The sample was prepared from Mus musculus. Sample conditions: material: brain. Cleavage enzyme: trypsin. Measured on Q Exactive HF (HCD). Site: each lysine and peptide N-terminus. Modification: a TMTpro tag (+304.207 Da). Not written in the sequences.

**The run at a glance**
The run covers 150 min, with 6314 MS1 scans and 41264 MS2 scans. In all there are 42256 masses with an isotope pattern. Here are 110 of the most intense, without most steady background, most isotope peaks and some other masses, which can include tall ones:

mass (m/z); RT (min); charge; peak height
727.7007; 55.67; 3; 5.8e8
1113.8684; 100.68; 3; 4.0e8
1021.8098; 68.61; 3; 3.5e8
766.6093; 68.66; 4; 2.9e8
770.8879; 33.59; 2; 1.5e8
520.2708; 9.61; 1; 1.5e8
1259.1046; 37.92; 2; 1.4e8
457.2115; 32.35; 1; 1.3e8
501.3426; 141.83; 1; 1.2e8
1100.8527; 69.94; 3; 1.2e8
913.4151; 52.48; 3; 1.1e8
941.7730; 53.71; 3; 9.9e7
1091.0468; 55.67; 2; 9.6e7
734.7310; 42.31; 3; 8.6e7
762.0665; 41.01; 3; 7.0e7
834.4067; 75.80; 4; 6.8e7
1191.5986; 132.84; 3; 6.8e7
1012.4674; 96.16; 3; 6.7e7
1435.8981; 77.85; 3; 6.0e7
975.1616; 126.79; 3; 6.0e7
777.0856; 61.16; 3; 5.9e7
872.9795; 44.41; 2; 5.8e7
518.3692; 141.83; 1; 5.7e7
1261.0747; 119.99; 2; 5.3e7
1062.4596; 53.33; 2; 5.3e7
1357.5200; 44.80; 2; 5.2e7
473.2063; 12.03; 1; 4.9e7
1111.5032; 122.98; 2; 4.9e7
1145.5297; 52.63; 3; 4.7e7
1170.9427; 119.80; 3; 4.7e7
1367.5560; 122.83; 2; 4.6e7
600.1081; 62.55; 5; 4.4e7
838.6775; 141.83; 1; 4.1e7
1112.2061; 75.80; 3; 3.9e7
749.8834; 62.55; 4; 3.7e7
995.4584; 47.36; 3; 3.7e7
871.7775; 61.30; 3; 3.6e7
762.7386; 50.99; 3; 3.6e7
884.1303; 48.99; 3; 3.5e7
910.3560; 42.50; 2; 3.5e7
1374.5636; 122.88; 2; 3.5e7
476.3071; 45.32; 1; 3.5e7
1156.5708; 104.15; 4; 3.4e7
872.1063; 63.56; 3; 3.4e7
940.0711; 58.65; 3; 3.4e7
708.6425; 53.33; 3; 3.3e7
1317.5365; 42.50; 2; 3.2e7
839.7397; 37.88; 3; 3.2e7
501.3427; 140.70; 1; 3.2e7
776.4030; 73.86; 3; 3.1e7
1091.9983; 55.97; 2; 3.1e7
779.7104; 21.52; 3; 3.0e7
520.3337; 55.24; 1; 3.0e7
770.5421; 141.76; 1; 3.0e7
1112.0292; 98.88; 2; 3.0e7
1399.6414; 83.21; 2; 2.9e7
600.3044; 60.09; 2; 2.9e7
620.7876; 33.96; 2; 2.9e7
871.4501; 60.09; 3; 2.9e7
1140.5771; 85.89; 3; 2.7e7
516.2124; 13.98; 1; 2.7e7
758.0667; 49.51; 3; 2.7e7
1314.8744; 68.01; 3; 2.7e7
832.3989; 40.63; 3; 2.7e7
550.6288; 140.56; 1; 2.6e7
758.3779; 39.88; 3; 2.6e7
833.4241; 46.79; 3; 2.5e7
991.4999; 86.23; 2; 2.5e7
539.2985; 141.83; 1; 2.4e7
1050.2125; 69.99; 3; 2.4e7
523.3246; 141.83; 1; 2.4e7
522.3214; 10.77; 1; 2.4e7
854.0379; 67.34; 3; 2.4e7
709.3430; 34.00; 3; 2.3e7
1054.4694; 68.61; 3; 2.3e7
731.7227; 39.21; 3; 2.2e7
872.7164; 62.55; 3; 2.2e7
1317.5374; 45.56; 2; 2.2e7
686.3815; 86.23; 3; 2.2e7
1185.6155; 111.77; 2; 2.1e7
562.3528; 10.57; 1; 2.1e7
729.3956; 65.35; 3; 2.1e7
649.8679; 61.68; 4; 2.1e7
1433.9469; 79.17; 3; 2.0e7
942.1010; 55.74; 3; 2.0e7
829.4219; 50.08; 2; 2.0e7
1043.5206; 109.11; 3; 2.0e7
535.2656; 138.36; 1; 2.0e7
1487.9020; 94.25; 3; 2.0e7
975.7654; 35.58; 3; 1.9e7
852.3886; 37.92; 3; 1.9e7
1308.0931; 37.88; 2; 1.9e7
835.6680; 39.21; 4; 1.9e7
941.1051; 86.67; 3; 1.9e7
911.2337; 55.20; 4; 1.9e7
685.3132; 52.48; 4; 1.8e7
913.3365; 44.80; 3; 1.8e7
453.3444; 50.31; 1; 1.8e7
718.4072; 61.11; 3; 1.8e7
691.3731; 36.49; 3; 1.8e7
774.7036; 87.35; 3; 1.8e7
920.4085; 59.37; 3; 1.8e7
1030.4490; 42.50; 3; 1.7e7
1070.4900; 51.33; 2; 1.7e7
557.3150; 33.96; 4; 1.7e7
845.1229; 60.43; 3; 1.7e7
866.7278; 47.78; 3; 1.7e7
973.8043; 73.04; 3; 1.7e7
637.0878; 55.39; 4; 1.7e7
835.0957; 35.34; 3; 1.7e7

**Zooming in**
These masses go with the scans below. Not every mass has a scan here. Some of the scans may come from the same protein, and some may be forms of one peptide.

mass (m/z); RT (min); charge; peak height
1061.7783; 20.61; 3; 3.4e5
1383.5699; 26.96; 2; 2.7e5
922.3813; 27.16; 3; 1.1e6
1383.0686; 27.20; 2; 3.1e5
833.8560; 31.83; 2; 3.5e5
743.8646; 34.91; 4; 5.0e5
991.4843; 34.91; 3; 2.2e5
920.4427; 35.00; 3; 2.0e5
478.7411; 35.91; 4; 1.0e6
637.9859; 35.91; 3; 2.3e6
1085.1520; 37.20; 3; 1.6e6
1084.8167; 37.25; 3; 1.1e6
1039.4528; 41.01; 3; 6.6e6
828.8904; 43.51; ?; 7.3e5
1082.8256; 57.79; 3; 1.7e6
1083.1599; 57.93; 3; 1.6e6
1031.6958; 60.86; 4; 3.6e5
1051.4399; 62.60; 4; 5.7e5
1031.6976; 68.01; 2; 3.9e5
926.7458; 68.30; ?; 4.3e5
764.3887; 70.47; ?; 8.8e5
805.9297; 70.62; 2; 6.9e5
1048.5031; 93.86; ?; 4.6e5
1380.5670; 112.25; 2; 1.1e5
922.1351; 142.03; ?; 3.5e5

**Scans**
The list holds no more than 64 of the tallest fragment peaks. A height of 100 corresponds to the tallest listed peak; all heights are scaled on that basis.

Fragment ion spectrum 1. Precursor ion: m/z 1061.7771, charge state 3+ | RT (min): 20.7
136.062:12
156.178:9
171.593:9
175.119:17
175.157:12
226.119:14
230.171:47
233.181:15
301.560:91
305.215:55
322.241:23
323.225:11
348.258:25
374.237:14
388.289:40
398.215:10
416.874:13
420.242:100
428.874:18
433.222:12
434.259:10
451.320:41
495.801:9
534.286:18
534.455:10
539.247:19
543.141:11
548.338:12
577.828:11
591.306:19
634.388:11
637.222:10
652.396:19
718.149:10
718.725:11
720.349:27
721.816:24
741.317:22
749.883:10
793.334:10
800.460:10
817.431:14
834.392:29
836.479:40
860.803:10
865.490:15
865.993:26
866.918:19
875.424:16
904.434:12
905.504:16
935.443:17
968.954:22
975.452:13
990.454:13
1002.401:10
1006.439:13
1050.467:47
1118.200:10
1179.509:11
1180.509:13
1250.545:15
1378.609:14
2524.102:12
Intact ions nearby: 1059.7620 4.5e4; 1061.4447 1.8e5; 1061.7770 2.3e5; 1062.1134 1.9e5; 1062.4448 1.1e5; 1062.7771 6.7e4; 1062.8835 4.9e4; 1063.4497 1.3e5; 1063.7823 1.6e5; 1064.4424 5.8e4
What it could be: not identified

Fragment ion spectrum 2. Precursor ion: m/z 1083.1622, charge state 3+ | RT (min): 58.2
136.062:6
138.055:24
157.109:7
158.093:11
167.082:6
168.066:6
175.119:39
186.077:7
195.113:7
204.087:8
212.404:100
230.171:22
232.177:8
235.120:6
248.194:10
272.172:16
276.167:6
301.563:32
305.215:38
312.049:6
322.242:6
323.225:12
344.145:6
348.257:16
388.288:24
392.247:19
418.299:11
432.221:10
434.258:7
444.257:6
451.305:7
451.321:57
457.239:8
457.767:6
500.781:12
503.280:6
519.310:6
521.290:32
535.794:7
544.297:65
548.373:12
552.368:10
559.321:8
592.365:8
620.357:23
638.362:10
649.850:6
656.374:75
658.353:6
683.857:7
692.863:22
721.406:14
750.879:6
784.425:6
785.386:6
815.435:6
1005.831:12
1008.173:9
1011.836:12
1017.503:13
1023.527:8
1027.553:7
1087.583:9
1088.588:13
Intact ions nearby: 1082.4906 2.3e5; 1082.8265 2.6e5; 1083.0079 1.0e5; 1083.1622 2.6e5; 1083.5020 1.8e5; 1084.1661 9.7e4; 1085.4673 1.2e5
What it could be:
- SEVTSQSGLS(+79.97)NSSDS(+79.97)LDSSTRPPSVTR selected as M+2 (0.25)
- SEVTS(+79.97)QSGLSNSSDS(+79.97)LDSSTRPPSVTR selected as M+2 (0.20)
- SEVTSQSGLSNS(+79.97)SDS(+79.97)LDSSTRPPSVTR selected as M+2 (0.20)
- SEVTSQSGLSNSS(+79.97)DS(+79.97)LDSSTRPPSVTR selected as M+2 (0.20)
The site of the modification is ambiguous.
Peak identities (top candidate): 157.109 -> y1-H2O, 158.093 -> y1-NH3, 175.119 -> y1, 276.167 -> y2, 305.215 -> intact tag, 392.247 -> b1, 432.221 -> internal SSTR, 444.257 -> y4-H2O, 500.781 -> y9++, 503.280 -> b2-H2O, 521.290 -> b2, 544.297 -> y10++, 559.321 -> y5, 592.365 -> a3, 620.357 -> b3, 638.362 -> y6-H2O, 656.374 -> y6, 658.353 -> y12++, 692.863 -> y13-H3PO4++, 721.406 -> b4, 1023.527 -> b7, 1087.583 -> y10, 1088.588 -> y10 M+1

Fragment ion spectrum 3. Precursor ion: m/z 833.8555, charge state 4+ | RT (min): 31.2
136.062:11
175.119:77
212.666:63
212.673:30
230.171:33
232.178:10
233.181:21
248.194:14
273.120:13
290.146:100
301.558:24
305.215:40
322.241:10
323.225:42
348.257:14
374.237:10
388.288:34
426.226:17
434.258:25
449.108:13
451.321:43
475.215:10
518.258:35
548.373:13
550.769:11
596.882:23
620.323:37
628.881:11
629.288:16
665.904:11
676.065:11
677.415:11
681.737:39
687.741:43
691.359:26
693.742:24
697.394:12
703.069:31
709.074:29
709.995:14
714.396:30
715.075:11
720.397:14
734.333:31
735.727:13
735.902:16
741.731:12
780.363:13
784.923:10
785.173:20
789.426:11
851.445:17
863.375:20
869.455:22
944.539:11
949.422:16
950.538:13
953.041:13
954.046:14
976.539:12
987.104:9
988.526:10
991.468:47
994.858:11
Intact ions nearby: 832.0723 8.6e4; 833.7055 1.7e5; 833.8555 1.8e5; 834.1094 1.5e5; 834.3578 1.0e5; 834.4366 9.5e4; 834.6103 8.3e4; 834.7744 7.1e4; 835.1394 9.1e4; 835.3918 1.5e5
What it could be:
- EGEAAGGDHETES(+79.97)TS(+79.97)DKETDIDDR (0.30)
- EGEAAGGDHETEST(+79.97)S(+79.97)DKETDIDDR (0.15)
- EGEAAGGDHET(+79.97)ESTS(+79.97)DKETDIDDR (0.15)
- EGEAAGGDHETES(+79.97)T(+79.97)SDKETDIDDR (0.10)
The site of the modification is ambiguous.
Peak identities (top candidate): 175.119 -> y1, 273.120 -> y2-NH3, 290.146 -> y2, 305.215 -> intact tag, 434.258 -> b1, 518.258 -> y4, 620.323 -> b3, 629.288 -> b10++, 691.359 -> b4, 734.333 -> y6, 863.375 -> y7, 991.468 -> b8

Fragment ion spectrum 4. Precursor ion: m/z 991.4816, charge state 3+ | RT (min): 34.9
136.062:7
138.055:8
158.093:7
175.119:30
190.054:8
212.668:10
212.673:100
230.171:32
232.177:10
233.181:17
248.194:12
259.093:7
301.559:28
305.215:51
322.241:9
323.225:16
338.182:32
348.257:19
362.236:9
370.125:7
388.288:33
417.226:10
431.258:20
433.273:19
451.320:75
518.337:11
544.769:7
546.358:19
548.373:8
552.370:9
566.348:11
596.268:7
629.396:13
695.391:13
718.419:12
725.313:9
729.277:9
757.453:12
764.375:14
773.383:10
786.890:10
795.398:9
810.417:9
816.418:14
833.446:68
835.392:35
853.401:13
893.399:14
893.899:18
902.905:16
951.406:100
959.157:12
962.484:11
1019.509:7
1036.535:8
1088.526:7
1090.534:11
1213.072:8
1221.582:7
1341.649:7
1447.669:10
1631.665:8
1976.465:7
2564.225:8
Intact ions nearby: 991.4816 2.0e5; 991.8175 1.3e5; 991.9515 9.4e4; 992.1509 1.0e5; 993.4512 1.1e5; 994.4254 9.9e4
What it could be:
- GRAEDEGS(+79.97)TEEGGKADEDK (0.95)
Peak identities: 305.215 -> intact tag, 362.236 -> b1, 417.226 -> b5++, 451.320 -> y1, 518.337 -> b2, 544.769 -> b8-H3PO4++, 566.348 -> y2, 695.391 -> y3, 718.419 -> b4, 810.417 -> y4, 816.418 -> b5-NH3, 833.446 -> b5, 962.484 -> b6, 1019.509 -> b7, 1088.526 -> b8-H3PO4, 1090.534 -> b16-H3PO4++, 1447.669 -> b11-H3PO4

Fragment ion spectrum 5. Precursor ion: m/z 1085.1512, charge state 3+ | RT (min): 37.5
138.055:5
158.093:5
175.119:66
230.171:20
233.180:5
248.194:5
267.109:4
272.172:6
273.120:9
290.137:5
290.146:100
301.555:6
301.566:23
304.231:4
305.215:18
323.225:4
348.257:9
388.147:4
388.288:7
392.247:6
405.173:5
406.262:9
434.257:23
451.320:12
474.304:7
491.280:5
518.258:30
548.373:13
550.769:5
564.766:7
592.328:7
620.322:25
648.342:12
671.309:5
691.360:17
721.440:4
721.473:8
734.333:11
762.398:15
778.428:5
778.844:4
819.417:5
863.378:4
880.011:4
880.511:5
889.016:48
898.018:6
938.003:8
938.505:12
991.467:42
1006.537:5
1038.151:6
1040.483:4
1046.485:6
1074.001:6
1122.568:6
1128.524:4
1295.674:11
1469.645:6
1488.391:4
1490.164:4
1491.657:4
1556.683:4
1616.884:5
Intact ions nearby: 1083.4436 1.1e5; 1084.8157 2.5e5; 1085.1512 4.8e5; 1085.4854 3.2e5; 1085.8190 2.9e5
What it could be:
- EGEAAGGDHETES(+79.97)TSDKETDIDDR selected as M+1 (0.50)
- EGEAAGGDHET(+79.97)ESTSDKETDIDDR selected as M+1 (0.35)
- EGEAAGGDHETESTS(+79.97)DKETDIDDR selected as M+1 (0.10)
The site of the modification is ambiguous.
Peak identities (top candidate): 158.093 -> y1-NH3, 175.119 -> y1, 267.109 -> internal HE, 273.120 -> y2-NH3, 290.146 -> y2, 305.215 -> intact tag, 388.147 -> y3-NH3, 405.173 -> y3, 406.262 -> a1, 434.257 -> b1, 491.280 -> b2, 518.258 -> y4, 564.766 -> b9++, 592.328 -> a3, 620.322 -> b3, 648.342 -> y8++, 691.360 -> b4, 734.333 -> y6, 762.398 -> b5, 778.428 -> internal DKET, 778.844 -> b13-H3PO4++, 819.417 -> b6, 863.378 -> y7, 991.467 -> b8, 1128.524 -> b9, 1295.674 -> y8, 1469.645 -> b12-H2O, 1556.683 -> b13-H3PO4

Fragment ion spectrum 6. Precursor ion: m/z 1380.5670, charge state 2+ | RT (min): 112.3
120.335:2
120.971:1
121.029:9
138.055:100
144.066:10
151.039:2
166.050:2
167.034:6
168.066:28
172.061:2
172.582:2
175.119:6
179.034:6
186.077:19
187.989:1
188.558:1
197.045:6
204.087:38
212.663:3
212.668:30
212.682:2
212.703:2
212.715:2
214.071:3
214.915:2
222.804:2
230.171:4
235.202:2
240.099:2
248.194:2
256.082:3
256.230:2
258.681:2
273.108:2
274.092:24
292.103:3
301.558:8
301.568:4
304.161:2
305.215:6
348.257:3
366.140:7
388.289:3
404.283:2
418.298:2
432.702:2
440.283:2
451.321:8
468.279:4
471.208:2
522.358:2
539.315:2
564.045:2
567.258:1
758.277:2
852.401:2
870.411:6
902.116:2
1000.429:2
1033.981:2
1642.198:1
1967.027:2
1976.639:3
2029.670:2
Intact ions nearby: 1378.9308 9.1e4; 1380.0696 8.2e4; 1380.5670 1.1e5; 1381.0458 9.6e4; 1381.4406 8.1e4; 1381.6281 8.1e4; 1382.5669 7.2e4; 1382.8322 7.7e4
What it could be: not identified

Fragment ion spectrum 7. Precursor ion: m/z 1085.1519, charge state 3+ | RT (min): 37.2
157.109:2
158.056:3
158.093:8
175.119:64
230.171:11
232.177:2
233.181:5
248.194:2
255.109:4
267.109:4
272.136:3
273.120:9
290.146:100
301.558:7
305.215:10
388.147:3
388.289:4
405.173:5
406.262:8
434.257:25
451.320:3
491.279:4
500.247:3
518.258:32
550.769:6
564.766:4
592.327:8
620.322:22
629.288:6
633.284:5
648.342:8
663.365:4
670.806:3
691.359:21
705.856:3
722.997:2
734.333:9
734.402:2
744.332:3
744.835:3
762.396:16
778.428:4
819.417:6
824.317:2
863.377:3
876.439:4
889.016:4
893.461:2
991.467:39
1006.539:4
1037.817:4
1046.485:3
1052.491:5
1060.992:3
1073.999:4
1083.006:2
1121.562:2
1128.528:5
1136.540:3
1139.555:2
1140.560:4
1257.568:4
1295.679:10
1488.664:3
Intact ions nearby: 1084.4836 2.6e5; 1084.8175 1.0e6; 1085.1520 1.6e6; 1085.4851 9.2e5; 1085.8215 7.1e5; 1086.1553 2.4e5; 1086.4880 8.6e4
What it could be:
- EGEAAGGDHETESTS(+79.97)DKETDIDDR selected as M+1 (0.30)
- EGEAAGGDHET(+79.97)ESTSDKETDIDDR selected as M+1 (0.25)
- EGEAAGGDHETES(+79.97)TSDKETDIDDR selected as M+1 (0.25)
- EGEAAGGDHETEST(+79.97)SDKETDIDDR selected as M+1 (0.15)
The site of the modification is ambiguous.
Peak identities (top candidate): 157.109 -> y1-H2O, 158.093 -> y1-NH3, 175.119 -> y1, 267.109 -> internal HE, 272.136 -> y2-H2O, 273.120 -> y2-NH3, 290.146 -> y2, 305.215 -> intact tag, 388.147 -> y3-NH3, 405.173 -> y3, 406.262 -> a1, 434.257 -> b1, 491.279 -> b2, 500.247 -> y4-H2O, 518.258 -> y4, 564.766 -> b9++, 592.327 -> a3, 620.322 -> b3, 629.288 -> b10++, 633.284 -> y5, 648.342 -> y8++, 663.365 -> a4, 670.806 -> b11-H2O++, 691.359 -> b4, 705.856 -> y9++, 734.333 -> y6, 734.402 -> a5, 744.332 -> b12++, 744.835 -> b12++ M+1, 762.396 -> b5, 778.428 -> internal DKET, 819.417 -> b6, 863.377 -> y7, 876.439 -> b7, 991.467 -> b8, 1128.528 -> b9, 1257.568 -> b10, 1295.679 -> y8

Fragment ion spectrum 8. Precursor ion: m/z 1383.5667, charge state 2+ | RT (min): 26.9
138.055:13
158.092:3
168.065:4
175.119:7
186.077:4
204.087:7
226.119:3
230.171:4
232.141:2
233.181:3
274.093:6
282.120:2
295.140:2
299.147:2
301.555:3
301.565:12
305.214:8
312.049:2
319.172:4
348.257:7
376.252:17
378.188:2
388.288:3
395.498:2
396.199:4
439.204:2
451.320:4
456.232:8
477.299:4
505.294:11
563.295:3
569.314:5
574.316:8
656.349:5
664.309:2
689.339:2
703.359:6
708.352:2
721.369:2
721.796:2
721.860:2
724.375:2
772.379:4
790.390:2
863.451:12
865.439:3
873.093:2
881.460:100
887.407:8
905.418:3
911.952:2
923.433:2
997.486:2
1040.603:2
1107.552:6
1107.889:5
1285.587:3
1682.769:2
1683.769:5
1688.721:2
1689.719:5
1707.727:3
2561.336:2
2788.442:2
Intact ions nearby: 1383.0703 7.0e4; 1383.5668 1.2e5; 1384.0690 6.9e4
What it could be:
- AESES(+79.97)DGQAEET(+79.97)ADPQSLHSGR selected as M+1 (0.80)
- AES(+79.97)ESDGQAEET(+79.97)ADPQSLHSGR selected as M+1 (0.15)
The site of the modification is ambiguous.
Peak identities (top candidate): 158.092 -> y1-NH3, 175.119 -> y1, 226.119 -> internal PQ, 232.141 -> y2, 282.120 -> internal HSG, 305.214 -> intact tag, 319.172 -> y3, 348.257 -> a1, 376.252 -> b1, 439.204 -> y4-NH3, 456.232 -> y4, 477.299 -> a2, 505.294 -> b2, 563.295 -> internal PQSLH, 569.314 -> y5, 574.316 -> b3-H2O, 656.349 -> y6, 703.359 -> b4-H2O, 721.369 -> b4, 790.390 -> b5-H3PO4, 863.451 -> y8-H2O, 881.460 -> y8, 905.418 -> b6-H3PO4

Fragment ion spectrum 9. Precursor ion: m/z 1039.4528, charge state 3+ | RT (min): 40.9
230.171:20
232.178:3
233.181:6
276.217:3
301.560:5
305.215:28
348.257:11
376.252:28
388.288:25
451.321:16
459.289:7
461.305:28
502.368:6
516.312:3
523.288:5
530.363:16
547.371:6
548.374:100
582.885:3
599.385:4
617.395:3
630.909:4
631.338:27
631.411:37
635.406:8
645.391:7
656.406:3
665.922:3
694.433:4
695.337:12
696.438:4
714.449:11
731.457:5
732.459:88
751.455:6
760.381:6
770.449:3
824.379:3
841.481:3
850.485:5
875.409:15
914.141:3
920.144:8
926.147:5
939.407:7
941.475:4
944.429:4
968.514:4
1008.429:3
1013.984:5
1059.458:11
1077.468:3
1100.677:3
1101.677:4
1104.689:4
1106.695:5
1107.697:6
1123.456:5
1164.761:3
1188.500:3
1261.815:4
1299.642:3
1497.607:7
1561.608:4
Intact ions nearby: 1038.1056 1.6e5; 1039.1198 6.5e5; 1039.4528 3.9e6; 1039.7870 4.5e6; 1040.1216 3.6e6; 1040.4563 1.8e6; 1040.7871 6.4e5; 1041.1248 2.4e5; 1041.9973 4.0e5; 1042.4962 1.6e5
What it could be:
- AM(+15.99)GDEDS(+79.97)DES(+79.97)GGGS(+79.97)PKPSPK (0.98)
Peak identities: 305.215 -> intact tag, 348.257 -> a1, 376.252 -> b1, 451.321 -> y1, 459.289 -> b2-CH4SO, 516.312 -> b3-CH4SO, 523.288 -> b2, 530.363 -> y2-H2O, 548.374 -> y2, 582.885 -> y5++, 617.395 -> y3-H2O, 631.338 -> b4-CH4SO, 631.411 -> y6++, 635.406 -> y3, 665.922 -> y7-H3PO4++, 694.433 -> y8-H3PO4++, 695.337 -> b4, 714.449 -> y4-H2O, 732.459 -> y4, 751.455 -> y10-H3PO4++, 760.381 -> b5-CH4SO, 824.379 -> b5, 875.409 -> b6-CH4SO, 939.407 -> b6, 1008.429 -> b7-H3PO4, 1123.456 -> b8-H3PO4, 1164.761 -> y5, 1261.815 -> y6

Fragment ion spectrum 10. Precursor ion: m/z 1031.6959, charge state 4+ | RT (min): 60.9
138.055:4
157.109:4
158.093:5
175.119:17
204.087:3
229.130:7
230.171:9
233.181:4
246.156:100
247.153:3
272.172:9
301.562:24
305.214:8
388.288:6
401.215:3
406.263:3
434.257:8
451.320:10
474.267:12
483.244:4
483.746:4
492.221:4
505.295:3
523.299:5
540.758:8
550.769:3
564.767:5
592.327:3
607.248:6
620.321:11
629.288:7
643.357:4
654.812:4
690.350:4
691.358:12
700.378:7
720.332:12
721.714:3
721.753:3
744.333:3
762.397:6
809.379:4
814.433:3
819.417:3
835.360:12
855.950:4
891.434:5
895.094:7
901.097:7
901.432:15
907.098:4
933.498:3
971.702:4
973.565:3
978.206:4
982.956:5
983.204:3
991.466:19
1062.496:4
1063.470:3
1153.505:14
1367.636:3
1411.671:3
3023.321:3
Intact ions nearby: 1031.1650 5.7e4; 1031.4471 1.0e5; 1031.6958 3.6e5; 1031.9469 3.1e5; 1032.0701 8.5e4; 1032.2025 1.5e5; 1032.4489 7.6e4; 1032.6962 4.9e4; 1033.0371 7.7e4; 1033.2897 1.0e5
What it could be:
- EGEAAGGDHETES(+79.97)TS(+79.97)DKETDIDDRYGDLDAR selected as M+1 (0.20)
- EGEAAGGDHETESTS(+79.97)DKET(+79.97)DIDDRYGDLDAR selected as M+1 (0.15)
- EGEAAGGDHETEST(+79.97)S(+79.97)DKETDIDDRYGDLDAR selected as M+1 (0.15)
- EGEAAGGDHETES(+79.97)TSDKET(+79.97)DIDDRYGDLDAR selected as M+1 (0.15)
The site of the modification is ambiguous.
Peak identities (top candidate): 157.109 -> y1-H2O, 158.093 -> y1-NH3, 175.119 -> y1, 229.130 -> y2-NH3, 246.156 -> y2, 305.214 -> intact tag, 406.263 -> a1, 434.257 -> b1, 474.267 -> y4, 483.244 -> y8++, 483.746 -> y8++ M+1, 492.221 -> internal DRYG, 540.758 -> y9++, 564.767 -> b9++, 592.327 -> a3, 620.321 -> b3, 629.288 -> b10++, 654.812 -> y11++, 691.358 -> b4, 744.333 -> b12++, 762.397 -> b5, 809.379 -> y7, 819.417 -> b6, 991.466 -> b8, 1062.496 -> y9-H2O

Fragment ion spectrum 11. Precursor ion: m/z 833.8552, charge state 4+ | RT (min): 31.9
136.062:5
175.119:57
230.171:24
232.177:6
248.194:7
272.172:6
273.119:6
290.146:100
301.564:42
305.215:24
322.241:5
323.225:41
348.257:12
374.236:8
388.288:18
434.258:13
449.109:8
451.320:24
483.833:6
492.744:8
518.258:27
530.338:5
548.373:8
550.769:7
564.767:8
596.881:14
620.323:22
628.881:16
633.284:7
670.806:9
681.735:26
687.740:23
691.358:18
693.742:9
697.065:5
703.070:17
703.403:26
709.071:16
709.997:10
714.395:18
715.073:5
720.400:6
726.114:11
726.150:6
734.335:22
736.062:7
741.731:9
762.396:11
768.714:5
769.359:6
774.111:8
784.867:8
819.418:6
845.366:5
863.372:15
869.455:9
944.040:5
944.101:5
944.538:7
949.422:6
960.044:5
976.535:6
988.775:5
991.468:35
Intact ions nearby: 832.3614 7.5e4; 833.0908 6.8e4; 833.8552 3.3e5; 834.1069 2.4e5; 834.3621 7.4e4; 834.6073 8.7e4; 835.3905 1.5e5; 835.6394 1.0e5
What it could be:
- EGEAAGGDHET(+79.97)ESTS(+79.97)DKETDIDDR (0.35)
- EGEAAGGDHET(+79.97)ES(+79.97)TSDKETDIDDR (0.30)
- EGEAAGGDHET(+79.97)EST(+79.97)SDKETDIDDR (0.15)
- EGEAAGGDHETES(+79.97)TS(+79.97)DKETDIDDR (0.05)
The site of the modification is ambiguous.
Peak identities (top candidate): 175.119 -> y1, 273.119 -> y2-NH3, 290.146 -> y2, 305.215 -> intact tag, 434.258 -> b1, 518.258 -> y4, 564.767 -> b9++, 620.323 -> b3, 633.284 -> y5, 670.806 -> b11-H3PO4++, 691.358 -> b4, 734.335 -> y6, 762.396 -> b5, 819.418 -> b6, 845.366 -> y7-H2O, 863.372 -> y7, 991.468 -> b8

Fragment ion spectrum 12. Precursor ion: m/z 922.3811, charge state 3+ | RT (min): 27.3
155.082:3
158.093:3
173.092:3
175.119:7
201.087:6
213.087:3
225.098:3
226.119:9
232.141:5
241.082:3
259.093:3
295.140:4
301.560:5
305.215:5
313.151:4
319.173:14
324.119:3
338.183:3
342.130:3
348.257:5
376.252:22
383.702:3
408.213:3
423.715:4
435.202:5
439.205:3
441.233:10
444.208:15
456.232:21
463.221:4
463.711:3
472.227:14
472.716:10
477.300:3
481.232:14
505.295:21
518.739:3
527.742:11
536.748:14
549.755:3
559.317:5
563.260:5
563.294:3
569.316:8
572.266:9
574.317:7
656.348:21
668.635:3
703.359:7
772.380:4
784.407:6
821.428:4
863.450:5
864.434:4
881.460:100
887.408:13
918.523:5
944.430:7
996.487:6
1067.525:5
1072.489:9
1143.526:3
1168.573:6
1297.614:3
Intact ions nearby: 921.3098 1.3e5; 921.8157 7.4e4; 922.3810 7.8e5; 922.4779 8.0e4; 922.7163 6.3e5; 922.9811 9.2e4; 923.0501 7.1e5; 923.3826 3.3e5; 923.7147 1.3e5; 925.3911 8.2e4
What it could be:
- AES(+79.97)ES(+79.97)DGQAEETADPQSLHSGR (0.99)
Peak identities: 155.082 -> internal TA-H2O, 158.093 -> y1-NH3, 173.092 -> internal TA, 175.119 -> y1, 201.087 -> internal AE, 213.087 -> internal DP, 225.098 -> internal HS, 226.119 -> internal PQ, 232.141 -> y2, 241.082 -> internal EE-H2O, 259.093 -> internal EE, 295.140 -> internal PQS-H2O, 305.215 -> intact tag, 313.151 -> internal PQS, 319.173 -> y3, 338.183 -> internal SLH, 348.257 -> a1, 376.252 -> b1, 383.702 -> y7-H2O++, 439.205 -> y4-NH3, 441.233 -> y8++, 456.232 -> y4, 477.300 -> a2, 505.295 -> b2, 563.294 -> internal PQSLH, 569.316 -> y5, 574.317 -> b3-H3PO4, 656.348 -> y6, 703.359 -> b4-H3PO4, 784.407 -> y7, 863.450 -> y8-H2O, 864.434 -> y8-NH3, 881.460 -> y8, 996.487 -> y9, 1067.525 -> y10, 1168.573 -> y11, 1297.614 -> y12

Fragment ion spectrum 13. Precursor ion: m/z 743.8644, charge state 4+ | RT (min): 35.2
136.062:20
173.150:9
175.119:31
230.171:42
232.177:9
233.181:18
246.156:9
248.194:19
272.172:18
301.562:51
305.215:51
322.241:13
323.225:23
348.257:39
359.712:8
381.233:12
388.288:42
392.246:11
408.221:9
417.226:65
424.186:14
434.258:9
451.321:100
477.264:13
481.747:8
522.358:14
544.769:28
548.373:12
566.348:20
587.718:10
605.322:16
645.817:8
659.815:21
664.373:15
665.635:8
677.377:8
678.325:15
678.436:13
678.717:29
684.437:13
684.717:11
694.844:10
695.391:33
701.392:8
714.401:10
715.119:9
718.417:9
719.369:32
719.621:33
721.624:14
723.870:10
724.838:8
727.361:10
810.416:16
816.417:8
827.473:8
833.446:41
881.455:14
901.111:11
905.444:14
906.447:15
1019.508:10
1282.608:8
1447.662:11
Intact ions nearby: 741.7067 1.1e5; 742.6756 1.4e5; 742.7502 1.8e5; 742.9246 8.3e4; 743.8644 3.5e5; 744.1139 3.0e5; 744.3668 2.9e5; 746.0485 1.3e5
The same neutral mass as scan 4, at another charge and at about the same time. Shared peaks include scan 4's b4, b5, b5++, b7, y1, y2, y3 and y4.
What it could be:
- GRAEDEGS(+79.97)TEEGGKADEDK (0.95)
Peak identities: 305.215 -> intact tag, 359.712 -> b4++, 408.221 -> b5-H2O++, 417.226 -> b5++, 451.321 -> y1, 481.747 -> b6++, 544.769 -> b8-H3PO4++, 566.348 -> y2, 659.815 -> b10-H3PO4++, 677.377 -> y3-H2O, 695.391 -> y3, 701.392 -> b4-NH3, 714.401 -> y8++, 718.417 -> b4, 719.369 -> prec-H3PO4++++, 719.621 -> prec-H3PO4++++ M+1, 810.416 -> y4, 816.417 -> b5-NH3, 833.446 -> b5, 881.455 -> y5, 1019.508 -> b7, 1447.662 -> b11-H3PO4

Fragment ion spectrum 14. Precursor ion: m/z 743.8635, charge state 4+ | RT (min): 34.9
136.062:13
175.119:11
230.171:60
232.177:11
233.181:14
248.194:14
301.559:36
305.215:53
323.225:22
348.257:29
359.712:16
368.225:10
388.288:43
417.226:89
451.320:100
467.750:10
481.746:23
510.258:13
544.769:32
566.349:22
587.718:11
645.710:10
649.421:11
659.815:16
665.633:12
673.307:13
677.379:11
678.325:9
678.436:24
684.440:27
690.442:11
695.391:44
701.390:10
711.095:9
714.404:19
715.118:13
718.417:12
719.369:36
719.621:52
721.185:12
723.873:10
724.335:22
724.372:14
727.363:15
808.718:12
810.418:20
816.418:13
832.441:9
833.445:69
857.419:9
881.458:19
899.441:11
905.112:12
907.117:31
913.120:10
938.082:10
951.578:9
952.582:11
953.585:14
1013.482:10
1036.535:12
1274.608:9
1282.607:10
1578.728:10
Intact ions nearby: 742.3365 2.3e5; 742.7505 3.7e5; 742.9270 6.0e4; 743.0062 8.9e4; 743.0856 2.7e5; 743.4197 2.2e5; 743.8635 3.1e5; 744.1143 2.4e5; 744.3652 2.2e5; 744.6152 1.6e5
Same neutral mass as scan 4, in a different charge state and at about the same time. Recurring here: that scan's b4, b5, b5++, y1, y2, y3 and y4.
What it could be:
- GRAEDEGS(+79.97)TEEGGKADEDK (0.95)
Peak identities: 305.215 -> intact tag, 359.712 -> b4++, 417.226 -> b5++, 451.320 -> y1, 481.746 -> b6++, 510.258 -> b7++, 544.769 -> b8-H3PO4++, 566.349 -> y2, 659.815 -> b10-H3PO4++, 677.379 -> y3-H2O, 695.391 -> y3, 701.390 -> b4-NH3, 714.404 -> y8++, 718.417 -> b4, 719.369 -> prec-H3PO4++++, 719.621 -> prec-H3PO4++++ M+1, 724.335 -> b11-H3PO4++, 810.418 -> y4, 816.418 -> b5-NH3, 833.445 -> b5, 881.458 -> y5

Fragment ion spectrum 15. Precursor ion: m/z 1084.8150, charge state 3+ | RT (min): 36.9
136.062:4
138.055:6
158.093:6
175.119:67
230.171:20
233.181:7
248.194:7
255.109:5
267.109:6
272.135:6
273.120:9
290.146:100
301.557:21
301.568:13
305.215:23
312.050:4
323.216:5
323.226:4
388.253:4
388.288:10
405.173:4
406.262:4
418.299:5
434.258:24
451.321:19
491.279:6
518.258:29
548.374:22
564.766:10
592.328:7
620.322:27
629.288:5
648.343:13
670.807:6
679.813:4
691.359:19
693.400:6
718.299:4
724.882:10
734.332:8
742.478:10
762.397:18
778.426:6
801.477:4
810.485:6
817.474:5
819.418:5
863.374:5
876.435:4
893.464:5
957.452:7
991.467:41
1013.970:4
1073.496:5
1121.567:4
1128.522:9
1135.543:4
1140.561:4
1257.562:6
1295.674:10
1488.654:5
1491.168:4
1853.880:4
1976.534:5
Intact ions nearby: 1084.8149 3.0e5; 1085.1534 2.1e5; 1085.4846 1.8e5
What it could be:
- EGEAAGGDHETESTS(+79.97)DKETDIDDR (0.25)
- EGEAAGGDHETES(+79.97)TSDKETDIDDR (0.25)
- EGEAAGGDHET(+79.97)ESTSDKETDIDDR (0.25)
- EGEAAGGDHETEST(+79.97)SDKETDIDDR (0.20)
The site of the modification is ambiguous.
Peak identities (top candidate): 158.093 -> y1-NH3, 175.119 -> y1, 267.109 -> internal HE, 272.135 -> y2-H2O, 273.120 -> y2-NH3, 290.146 -> y2, 305.215 -> intact tag, 405.173 -> y3, 406.262 -> a1, 434.258 -> b1, 491.279 -> b2, 518.258 -> y4, 564.766 -> b9++, 592.328 -> a3, 620.322 -> b3, 629.288 -> b10++, 648.343 -> y8++, 670.807 -> b11-H2O++, 679.813 -> b11++, 691.359 -> b4, 734.332 -> y6, 762.397 -> b5, 778.426 -> internal DKET, 819.418 -> b6, 863.374 -> y7, 876.435 -> b7, 991.467 -> b8, 1013.970 -> y15-H3PO4++, 1128.522 -> b9, 1257.562 -> b10, 1295.674 -> y8

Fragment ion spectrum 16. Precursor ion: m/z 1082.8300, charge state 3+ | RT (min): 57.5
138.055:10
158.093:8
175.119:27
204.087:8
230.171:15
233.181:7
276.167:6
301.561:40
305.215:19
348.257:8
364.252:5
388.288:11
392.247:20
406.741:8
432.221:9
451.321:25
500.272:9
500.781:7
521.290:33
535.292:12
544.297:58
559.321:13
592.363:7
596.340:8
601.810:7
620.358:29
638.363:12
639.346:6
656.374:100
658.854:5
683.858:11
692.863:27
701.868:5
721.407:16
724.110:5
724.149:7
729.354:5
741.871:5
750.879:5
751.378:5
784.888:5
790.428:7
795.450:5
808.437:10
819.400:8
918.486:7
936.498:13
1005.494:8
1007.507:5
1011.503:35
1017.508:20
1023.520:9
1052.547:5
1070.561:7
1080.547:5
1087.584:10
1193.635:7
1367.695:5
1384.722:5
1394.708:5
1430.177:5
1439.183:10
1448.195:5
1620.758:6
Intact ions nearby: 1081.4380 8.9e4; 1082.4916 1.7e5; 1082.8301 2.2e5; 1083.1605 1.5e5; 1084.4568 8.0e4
What it could be:
- SEVTSQSGLSNSS(+79.97)DS(+79.97)LDSSTRPPSVTR selected as M+1 (0.45)
- SEVTSQSGLSNS(+79.97)SDS(+79.97)LDSSTRPPSVTR selected as M+1 (0.40)
- SEVTSQSGLS(+79.97)NSSDS(+79.97)LDSSTRPPSVTR selected as M+1 (0.10)
The site of the modification is ambiguous.
Peak identities (top candidate): 158.093 -> y1-NH3, 175.119 -> y1, 276.167 -> y2, 305.215 -> intact tag, 364.252 -> a1, 392.247 -> b1, 406.741 -> y7++, 432.221 -> internal SSTR, 500.781 -> y9++, 521.290 -> b2, 535.292 -> y10-H2O++, 544.297 -> y10++, 559.321 -> y5, 592.363 -> a3, 601.810 -> y11++, 620.358 -> b3, 638.363 -> y6-H2O, 639.346 -> y6-NH3, 656.374 -> y6, 692.863 -> y13-H3PO4++, 721.407 -> b4, 790.428 -> b5-H2O, 795.450 -> y7-NH3, 808.437 -> b5, 918.486 -> b6-H2O, 936.498 -> b6, 1023.520 -> b7, 1070.561 -> y10-NH3, 1080.547 -> b8, 1087.584 -> y10, 1193.635 -> b9, 1384.722 -> y13-H3PO4, 1394.708 -> b11

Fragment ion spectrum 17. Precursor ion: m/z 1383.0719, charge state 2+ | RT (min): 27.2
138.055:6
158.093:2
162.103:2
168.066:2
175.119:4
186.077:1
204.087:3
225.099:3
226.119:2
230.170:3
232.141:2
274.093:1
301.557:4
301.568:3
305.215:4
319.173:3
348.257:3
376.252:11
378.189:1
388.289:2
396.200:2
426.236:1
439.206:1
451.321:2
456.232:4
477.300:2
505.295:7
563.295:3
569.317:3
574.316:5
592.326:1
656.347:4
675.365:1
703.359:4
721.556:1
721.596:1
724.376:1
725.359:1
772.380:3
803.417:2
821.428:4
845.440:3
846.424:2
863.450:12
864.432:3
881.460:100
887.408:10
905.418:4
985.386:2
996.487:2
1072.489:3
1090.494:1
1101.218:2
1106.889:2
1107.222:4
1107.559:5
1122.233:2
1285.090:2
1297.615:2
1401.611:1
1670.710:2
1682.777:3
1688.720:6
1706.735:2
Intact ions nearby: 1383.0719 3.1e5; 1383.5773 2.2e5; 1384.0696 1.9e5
Same neutral mass as scan 12, in a different charge state and at about the same time. The peaks in common include scan 12's y2, y3, y4, y5, y6, y8, y9 and y12.
What it could be:
- AES(+79.97)ES(+79.97)DGQAEETADPQSLHSGR (0.55)
- AES(+79.97)ESDGQAEET(+79.97)ADPQSLHSGR (0.25)
- AESES(+79.97)DGQAEET(+79.97)ADPQSLHSGR (0.15)
The site of the modification is ambiguous.
Peak identities (top candidate): 158.093 -> y1-NH3, 175.119 -> y1, 225.099 -> internal HS, 226.119 -> internal PQ, 232.141 -> y2, 305.215 -> intact tag, 319.173 -> y3, 348.257 -> a1, 376.252 -> b1, 426.236 -> internal PQSL, 439.206 -> y4-NH3, 456.232 -> y4, 477.300 -> a2, 505.295 -> b2, 563.295 -> internal PQSLH, 569.317 -> y5, 574.316 -> b3-H3PO4, 656.347 -> y6, 703.359 -> b4-H3PO4, 863.450 -> y8-H2O, 864.432 -> y8-NH3, 881.460 -> y8, 985.386 -> b6-H3PO4, 996.487 -> y9, 1297.615 -> y12, 1682.777 -> y16

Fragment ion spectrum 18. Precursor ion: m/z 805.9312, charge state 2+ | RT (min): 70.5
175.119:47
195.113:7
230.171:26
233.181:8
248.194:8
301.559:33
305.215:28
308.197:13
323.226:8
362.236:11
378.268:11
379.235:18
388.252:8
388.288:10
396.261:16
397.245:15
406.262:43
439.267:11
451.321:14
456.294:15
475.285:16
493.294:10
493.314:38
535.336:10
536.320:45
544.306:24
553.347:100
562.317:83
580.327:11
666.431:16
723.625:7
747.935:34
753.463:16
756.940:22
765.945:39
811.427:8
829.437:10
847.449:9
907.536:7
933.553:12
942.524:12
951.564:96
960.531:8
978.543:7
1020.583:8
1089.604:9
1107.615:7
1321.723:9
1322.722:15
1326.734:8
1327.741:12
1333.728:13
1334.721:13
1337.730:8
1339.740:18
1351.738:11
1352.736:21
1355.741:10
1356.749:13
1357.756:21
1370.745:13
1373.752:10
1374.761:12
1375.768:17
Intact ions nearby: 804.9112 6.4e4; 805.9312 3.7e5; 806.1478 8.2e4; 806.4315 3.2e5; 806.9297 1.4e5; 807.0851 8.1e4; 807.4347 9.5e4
What it could be:
- TSS(+79.97)PTSLPPLAR (0.95)
Peak identities: 175.119 -> y1, 195.113 -> internal PP, 305.215 -> intact tag, 308.197 -> internal LPP, 378.268 -> a1, 379.235 -> internal PPLA, 406.262 -> b1, 439.267 -> y4-NH3, 456.294 -> y4, 475.285 -> b2-H2O, 493.294 -> b2, 536.320 -> y5-NH3, 553.347 -> y5, 562.317 -> b3-H3PO4, 666.431 -> y6, 753.463 -> y7, 756.940 -> prec-H3PO4++, 847.449 -> b6-H3PO4, 933.553 -> y9-H2O, 951.564 -> y9, 960.531 -> b7-H3PO4, 1020.583 -> y10-H3PO4, 1107.615 -> y11-H3PO4

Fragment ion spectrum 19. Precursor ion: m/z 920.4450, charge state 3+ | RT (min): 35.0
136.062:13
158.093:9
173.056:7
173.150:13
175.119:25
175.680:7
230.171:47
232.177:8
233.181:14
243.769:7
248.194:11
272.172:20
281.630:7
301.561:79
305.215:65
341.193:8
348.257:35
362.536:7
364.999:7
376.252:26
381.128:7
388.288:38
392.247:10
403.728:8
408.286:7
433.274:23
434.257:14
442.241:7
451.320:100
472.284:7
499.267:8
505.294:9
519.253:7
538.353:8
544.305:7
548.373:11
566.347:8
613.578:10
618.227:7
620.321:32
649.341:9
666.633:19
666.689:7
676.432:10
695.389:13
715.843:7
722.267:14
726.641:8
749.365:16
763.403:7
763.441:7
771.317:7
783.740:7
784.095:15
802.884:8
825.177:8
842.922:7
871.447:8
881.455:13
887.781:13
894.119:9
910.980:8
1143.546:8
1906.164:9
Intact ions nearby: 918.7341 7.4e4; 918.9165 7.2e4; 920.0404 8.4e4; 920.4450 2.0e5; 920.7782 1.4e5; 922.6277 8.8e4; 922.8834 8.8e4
Against scan 4, this peptide measures about 213.11 Da lighter. Recurring here: scan 4's y1, y2 and y3. Shifted by that mass: that scan's b5 to 620.321 (b3 here), b6 to 749.365 (b4 here).
What it could be:
- AEDEGS(+79.97)TEEGGKADEDK (0.70)
- AEDEGST(+79.97)EEGGKADEDK (0.30)
The site of the modification is ambiguous.
Peak identities (top candidate): 305.215 -> intact tag, 348.257 -> a1, 376.252 -> b1, 451.320 -> y1, 505.294 -> b2, 566.347 -> y2, 620.321 -> b3, 695.389 -> y3, 749.365 -> b4, 881.455 -> y5, 887.781 -> prec-H3PO4+++, 1143.546 -> y16-H3PO4++

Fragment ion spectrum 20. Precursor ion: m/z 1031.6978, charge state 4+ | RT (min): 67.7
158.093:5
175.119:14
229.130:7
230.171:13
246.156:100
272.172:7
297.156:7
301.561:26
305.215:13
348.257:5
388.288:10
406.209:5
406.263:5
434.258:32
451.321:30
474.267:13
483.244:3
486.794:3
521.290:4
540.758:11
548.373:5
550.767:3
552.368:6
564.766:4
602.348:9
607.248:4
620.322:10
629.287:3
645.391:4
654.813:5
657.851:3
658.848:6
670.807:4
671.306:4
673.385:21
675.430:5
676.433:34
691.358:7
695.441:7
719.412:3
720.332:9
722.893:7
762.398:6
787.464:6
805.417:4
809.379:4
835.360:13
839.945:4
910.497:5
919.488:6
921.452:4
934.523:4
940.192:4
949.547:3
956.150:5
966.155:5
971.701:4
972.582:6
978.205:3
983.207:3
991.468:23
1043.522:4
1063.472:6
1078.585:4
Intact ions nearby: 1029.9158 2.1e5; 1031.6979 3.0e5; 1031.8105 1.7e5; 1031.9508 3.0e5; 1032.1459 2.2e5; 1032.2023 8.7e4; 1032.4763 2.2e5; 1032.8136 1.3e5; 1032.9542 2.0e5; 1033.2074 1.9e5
What it could be:
- EGEAAGGDHET(+79.97)ES(+79.97)TSDKETDIDDRYGDLDAR selected as M+1 (0.25)
- EGEAAGGDHET(+79.97)ESTS(+79.97)DKETDIDDRYGDLDAR selected as M+1 (0.25)
- EGEAAGGDHET(+79.97)EST(+79.97)SDKETDIDDRYGDLDAR selected as M+1 (0.20)
- EGEAAGGDHETES(+79.97)TS(+79.97)DKETDIDDRYGDLDAR selected as M+1 (0.10)
The site of the modification is ambiguous.
Peak identities (top candidate): 158.093 -> y1-NH3, 175.119 -> y1, 229.130 -> y2-NH3, 246.156 -> y2, 305.215 -> intact tag, 406.263 -> a1, 434.258 -> b1, 474.267 -> y4, 483.244 -> y8++, 540.758 -> y9++, 564.766 -> b9++, 620.322 -> b3, 629.287 -> b10++, 654.813 -> y11++, 670.807 -> b11-H3PO4++, 671.306 -> b11-H3PO4++ M+1, 691.358 -> b4, 762.398 -> b5, 809.379 -> y7, 991.468 -> b8, 1043.522 -> y15++, 1063.472 -> y9-NH3

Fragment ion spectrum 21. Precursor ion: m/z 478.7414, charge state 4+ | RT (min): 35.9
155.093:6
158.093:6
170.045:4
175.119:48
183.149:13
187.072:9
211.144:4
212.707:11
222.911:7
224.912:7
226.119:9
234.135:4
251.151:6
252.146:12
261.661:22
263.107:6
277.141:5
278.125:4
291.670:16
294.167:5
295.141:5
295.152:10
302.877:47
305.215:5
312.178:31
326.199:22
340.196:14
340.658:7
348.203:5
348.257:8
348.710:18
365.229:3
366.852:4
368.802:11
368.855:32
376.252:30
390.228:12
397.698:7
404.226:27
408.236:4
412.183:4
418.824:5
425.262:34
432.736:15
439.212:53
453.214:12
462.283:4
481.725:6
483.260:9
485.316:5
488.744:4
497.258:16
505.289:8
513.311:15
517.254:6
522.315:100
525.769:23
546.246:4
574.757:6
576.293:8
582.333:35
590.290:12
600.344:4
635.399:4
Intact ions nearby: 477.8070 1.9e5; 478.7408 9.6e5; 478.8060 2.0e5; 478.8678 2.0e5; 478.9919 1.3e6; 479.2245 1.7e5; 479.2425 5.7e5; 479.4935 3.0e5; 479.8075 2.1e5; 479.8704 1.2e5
What it could be:
- AHS(+79.97)PQGEGEIPLHR (0.99)
Peak identities: 158.093 -> y1-NH3, 175.119 -> y1, 183.149 -> internal IP-CO, 187.072 -> internal GE, 211.144 -> internal IP, 226.119 -> internal PQ, 251.151 -> internal LH, 261.661 -> y4++, 291.670 -> b3-H3PO4++, 294.167 -> y2-H2O, 295.152 -> y2-NH3, 305.215 -> intact tag, 312.178 -> y2, 340.196 -> b4-H3PO4++, 340.658 -> b3++, 348.203 -> internal PLH, 348.257 -> a1, 376.252 -> b1, 404.226 -> b5-H3PO4++, 408.236 -> y3-NH3, 412.183 -> internal PQGE, 425.262 -> y3, 432.736 -> b6-H3PO4++, 453.214 -> b5++, 481.725 -> b6++, 485.316 -> a2, 497.258 -> b7-H3PO4++, 505.289 -> y4-NH3, 513.311 -> b2, 522.315 -> y4, 525.769 -> b8-H3PO4++, 546.246 -> b7++, 574.757 -> b8++, 582.333 -> b3-H3PO4, 590.290 -> b9-H3PO4++, 635.399 -> y5

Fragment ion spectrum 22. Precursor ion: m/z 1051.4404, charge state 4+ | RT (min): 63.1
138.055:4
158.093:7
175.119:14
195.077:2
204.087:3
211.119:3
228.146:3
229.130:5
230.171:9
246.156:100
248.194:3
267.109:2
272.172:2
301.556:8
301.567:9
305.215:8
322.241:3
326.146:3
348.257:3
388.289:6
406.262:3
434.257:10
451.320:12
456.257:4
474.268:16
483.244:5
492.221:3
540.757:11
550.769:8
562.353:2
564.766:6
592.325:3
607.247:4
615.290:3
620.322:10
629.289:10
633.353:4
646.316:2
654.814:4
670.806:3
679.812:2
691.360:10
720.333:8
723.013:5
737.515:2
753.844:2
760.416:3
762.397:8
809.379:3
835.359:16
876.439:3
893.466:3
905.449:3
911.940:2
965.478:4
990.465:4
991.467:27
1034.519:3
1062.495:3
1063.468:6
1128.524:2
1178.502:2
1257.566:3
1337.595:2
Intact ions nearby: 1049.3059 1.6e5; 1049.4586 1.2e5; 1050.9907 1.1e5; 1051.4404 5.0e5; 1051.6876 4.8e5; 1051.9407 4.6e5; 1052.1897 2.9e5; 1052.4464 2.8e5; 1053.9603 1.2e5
What it could be:
- EGEAAGGDHETES(+79.97)TS(+79.97)DKET(+79.97)DIDDRYGDLDAR (0.20)
- EGEAAGGDHET(+79.97)ES(+79.97)TSDKET(+79.97)DIDDRYGDLDAR (0.15)
- EGEAAGGDHET(+79.97)ESTS(+79.97)DKET(+79.97)DIDDRYGDLDAR (0.15)
- EGEAAGGDHETES(+79.97)T(+79.97)SDKET(+79.97)DIDDRYGDLDAR (0.15)
The site of the modification is ambiguous.
Peak identities (top candidate): 158.093 -> y1-NH3, 175.119 -> y1, 228.146 -> y2-H2O, 229.130 -> y2-NH3, 246.156 -> y2, 267.109 -> internal HE, 305.215 -> intact tag, 406.262 -> a1, 434.257 -> b1, 456.257 -> y4-H2O, 474.268 -> y4, 483.244 -> y8++, 492.221 -> internal DRYG, 540.757 -> y9++, 562.353 -> internal KE, 564.766 -> b9++, 592.325 -> a3, 620.322 -> b3, 629.289 -> b10++, 646.316 -> y6, 654.814 -> y11++, 670.806 -> b11-H2O++, 679.812 -> b11++, 691.360 -> b4, 753.844 -> y13-H3PO4++, 762.397 -> b5, 809.379 -> y7, 876.439 -> b7, 965.478 -> y8, 991.467 -> b8, 1034.519 -> y15-H3PO4++, 1062.495 -> y9-H2O, 1128.524 -> b9, 1178.502 -> y10-NH3, 1257.566 -> b10

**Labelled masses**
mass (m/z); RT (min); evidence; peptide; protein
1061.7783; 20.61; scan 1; unknown; -
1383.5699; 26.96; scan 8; AESES(+79.97)DGQAEET(+79.97)ADPQSLHSGR selected as M+1 (site uncertain); Eif4g3
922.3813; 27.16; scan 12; AES(+79.97)ES(+79.97)DGQAEETADPQSLHSGR; Eif4g3
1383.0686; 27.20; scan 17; AES(+79.97)ES(+79.97)DGQAEETADPQSLHSGR (site uncertain); Eif4g3
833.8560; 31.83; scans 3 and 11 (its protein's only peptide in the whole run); EGEAAGGDHET(+79.97)ESTS(+79.97)DKETDIDDR (site uncertain); Cds1 (rests on one peptide)
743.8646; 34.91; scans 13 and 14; GRAEDEGS(+79.97)TEEGGKADEDK; Tceal5
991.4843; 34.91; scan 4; GRAEDEGS(+79.97)TEEGGKADEDK; Tceal5
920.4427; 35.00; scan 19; AEDEGS(+79.97)TEEGGKADEDK (site uncertain); Tceal5
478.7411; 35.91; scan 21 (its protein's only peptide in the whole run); AHS(+79.97)PQGEGEIPLHR; Shank3 (rests on one peptide)
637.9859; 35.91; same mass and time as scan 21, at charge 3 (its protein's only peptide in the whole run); AHS(+79.97)PQGEGEIPLHR; Shank3 (rests on one peptide)
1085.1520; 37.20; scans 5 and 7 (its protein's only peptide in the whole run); EGEAAGGDHETES(+79.97)TSDKETDIDDR selected as M+1 (site uncertain); Cds1 (rests on one peptide)
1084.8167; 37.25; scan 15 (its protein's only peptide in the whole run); EGEAAGGDHETESTS(+79.97)DKETDIDDR (site uncertain); Cds1 (rests on one peptide)
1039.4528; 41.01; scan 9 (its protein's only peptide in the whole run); AM(+15.99)GDEDS(+79.97)DES(+79.97)GGGS(+79.97)PKPSPK; Dlgap4 (rests on one peptide)
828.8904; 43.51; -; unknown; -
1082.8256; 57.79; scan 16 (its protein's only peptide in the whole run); SEVTSQSGLSNSS(+79.97)DS(+79.97)LDSSTRPPSVTR selected as M+1 (site uncertain); Dlgap4 (rests on one peptide)
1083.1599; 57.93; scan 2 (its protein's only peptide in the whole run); SEVTSQSGLS(+79.97)NSSDS(+79.97)LDSSTRPPSVTR selected as M+2 (only a guess); Dlgap4, if the peptide is right (rests on one peptide)
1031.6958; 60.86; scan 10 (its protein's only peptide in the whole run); EGEAAGGDHETES(+79.97)TS(+79.97)DKETDIDDRYGDLDAR selected as M+1 (only a guess); Cds1, if the peptide is right (rests on one peptide)
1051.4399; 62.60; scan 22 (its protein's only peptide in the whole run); EGEAAGGDHETES(+79.97)TS(+79.97)DKET(+79.97)DIDDRYGDLDAR (only a guess); Cds1, if the peptide is right (rests on one peptide)
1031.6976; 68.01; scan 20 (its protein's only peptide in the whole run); EGEAAGGDHET(+79.97)ES(+79.97)TSDKETDIDDRYGDLDAR selected as M+1 (only a guess); Cds1, if the peptide is right (rests on one peptide)
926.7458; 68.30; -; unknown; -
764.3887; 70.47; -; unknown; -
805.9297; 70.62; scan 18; TSS(+79.97)PTSLPPLAR; Eif4g3
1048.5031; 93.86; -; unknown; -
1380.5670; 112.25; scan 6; unknown; -
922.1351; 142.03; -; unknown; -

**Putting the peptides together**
- Scans 4, 13, 14 and 19: 2 peptides of Transcription elongation factor A protein-like 5 (Tceal5, Q8CCT4). These scans cover residues 16-34 of its 200 residues.
- Scans 8, 12, 17 and 18: 2 peptides of Eukaryotic translation initiation factor 4 gamma 3 (Eif4g3, Q80XI3). These scans cover residues 265-276 and 468-489 of its 1579 residues.
- Scans 9 and 16: 2 peptides of Disks large-associated protein 4 (Dlgap4, B1AZP2). These scans cover residues 371-390 and 597-623 of its 992 residues. Scan 2 may belong here too.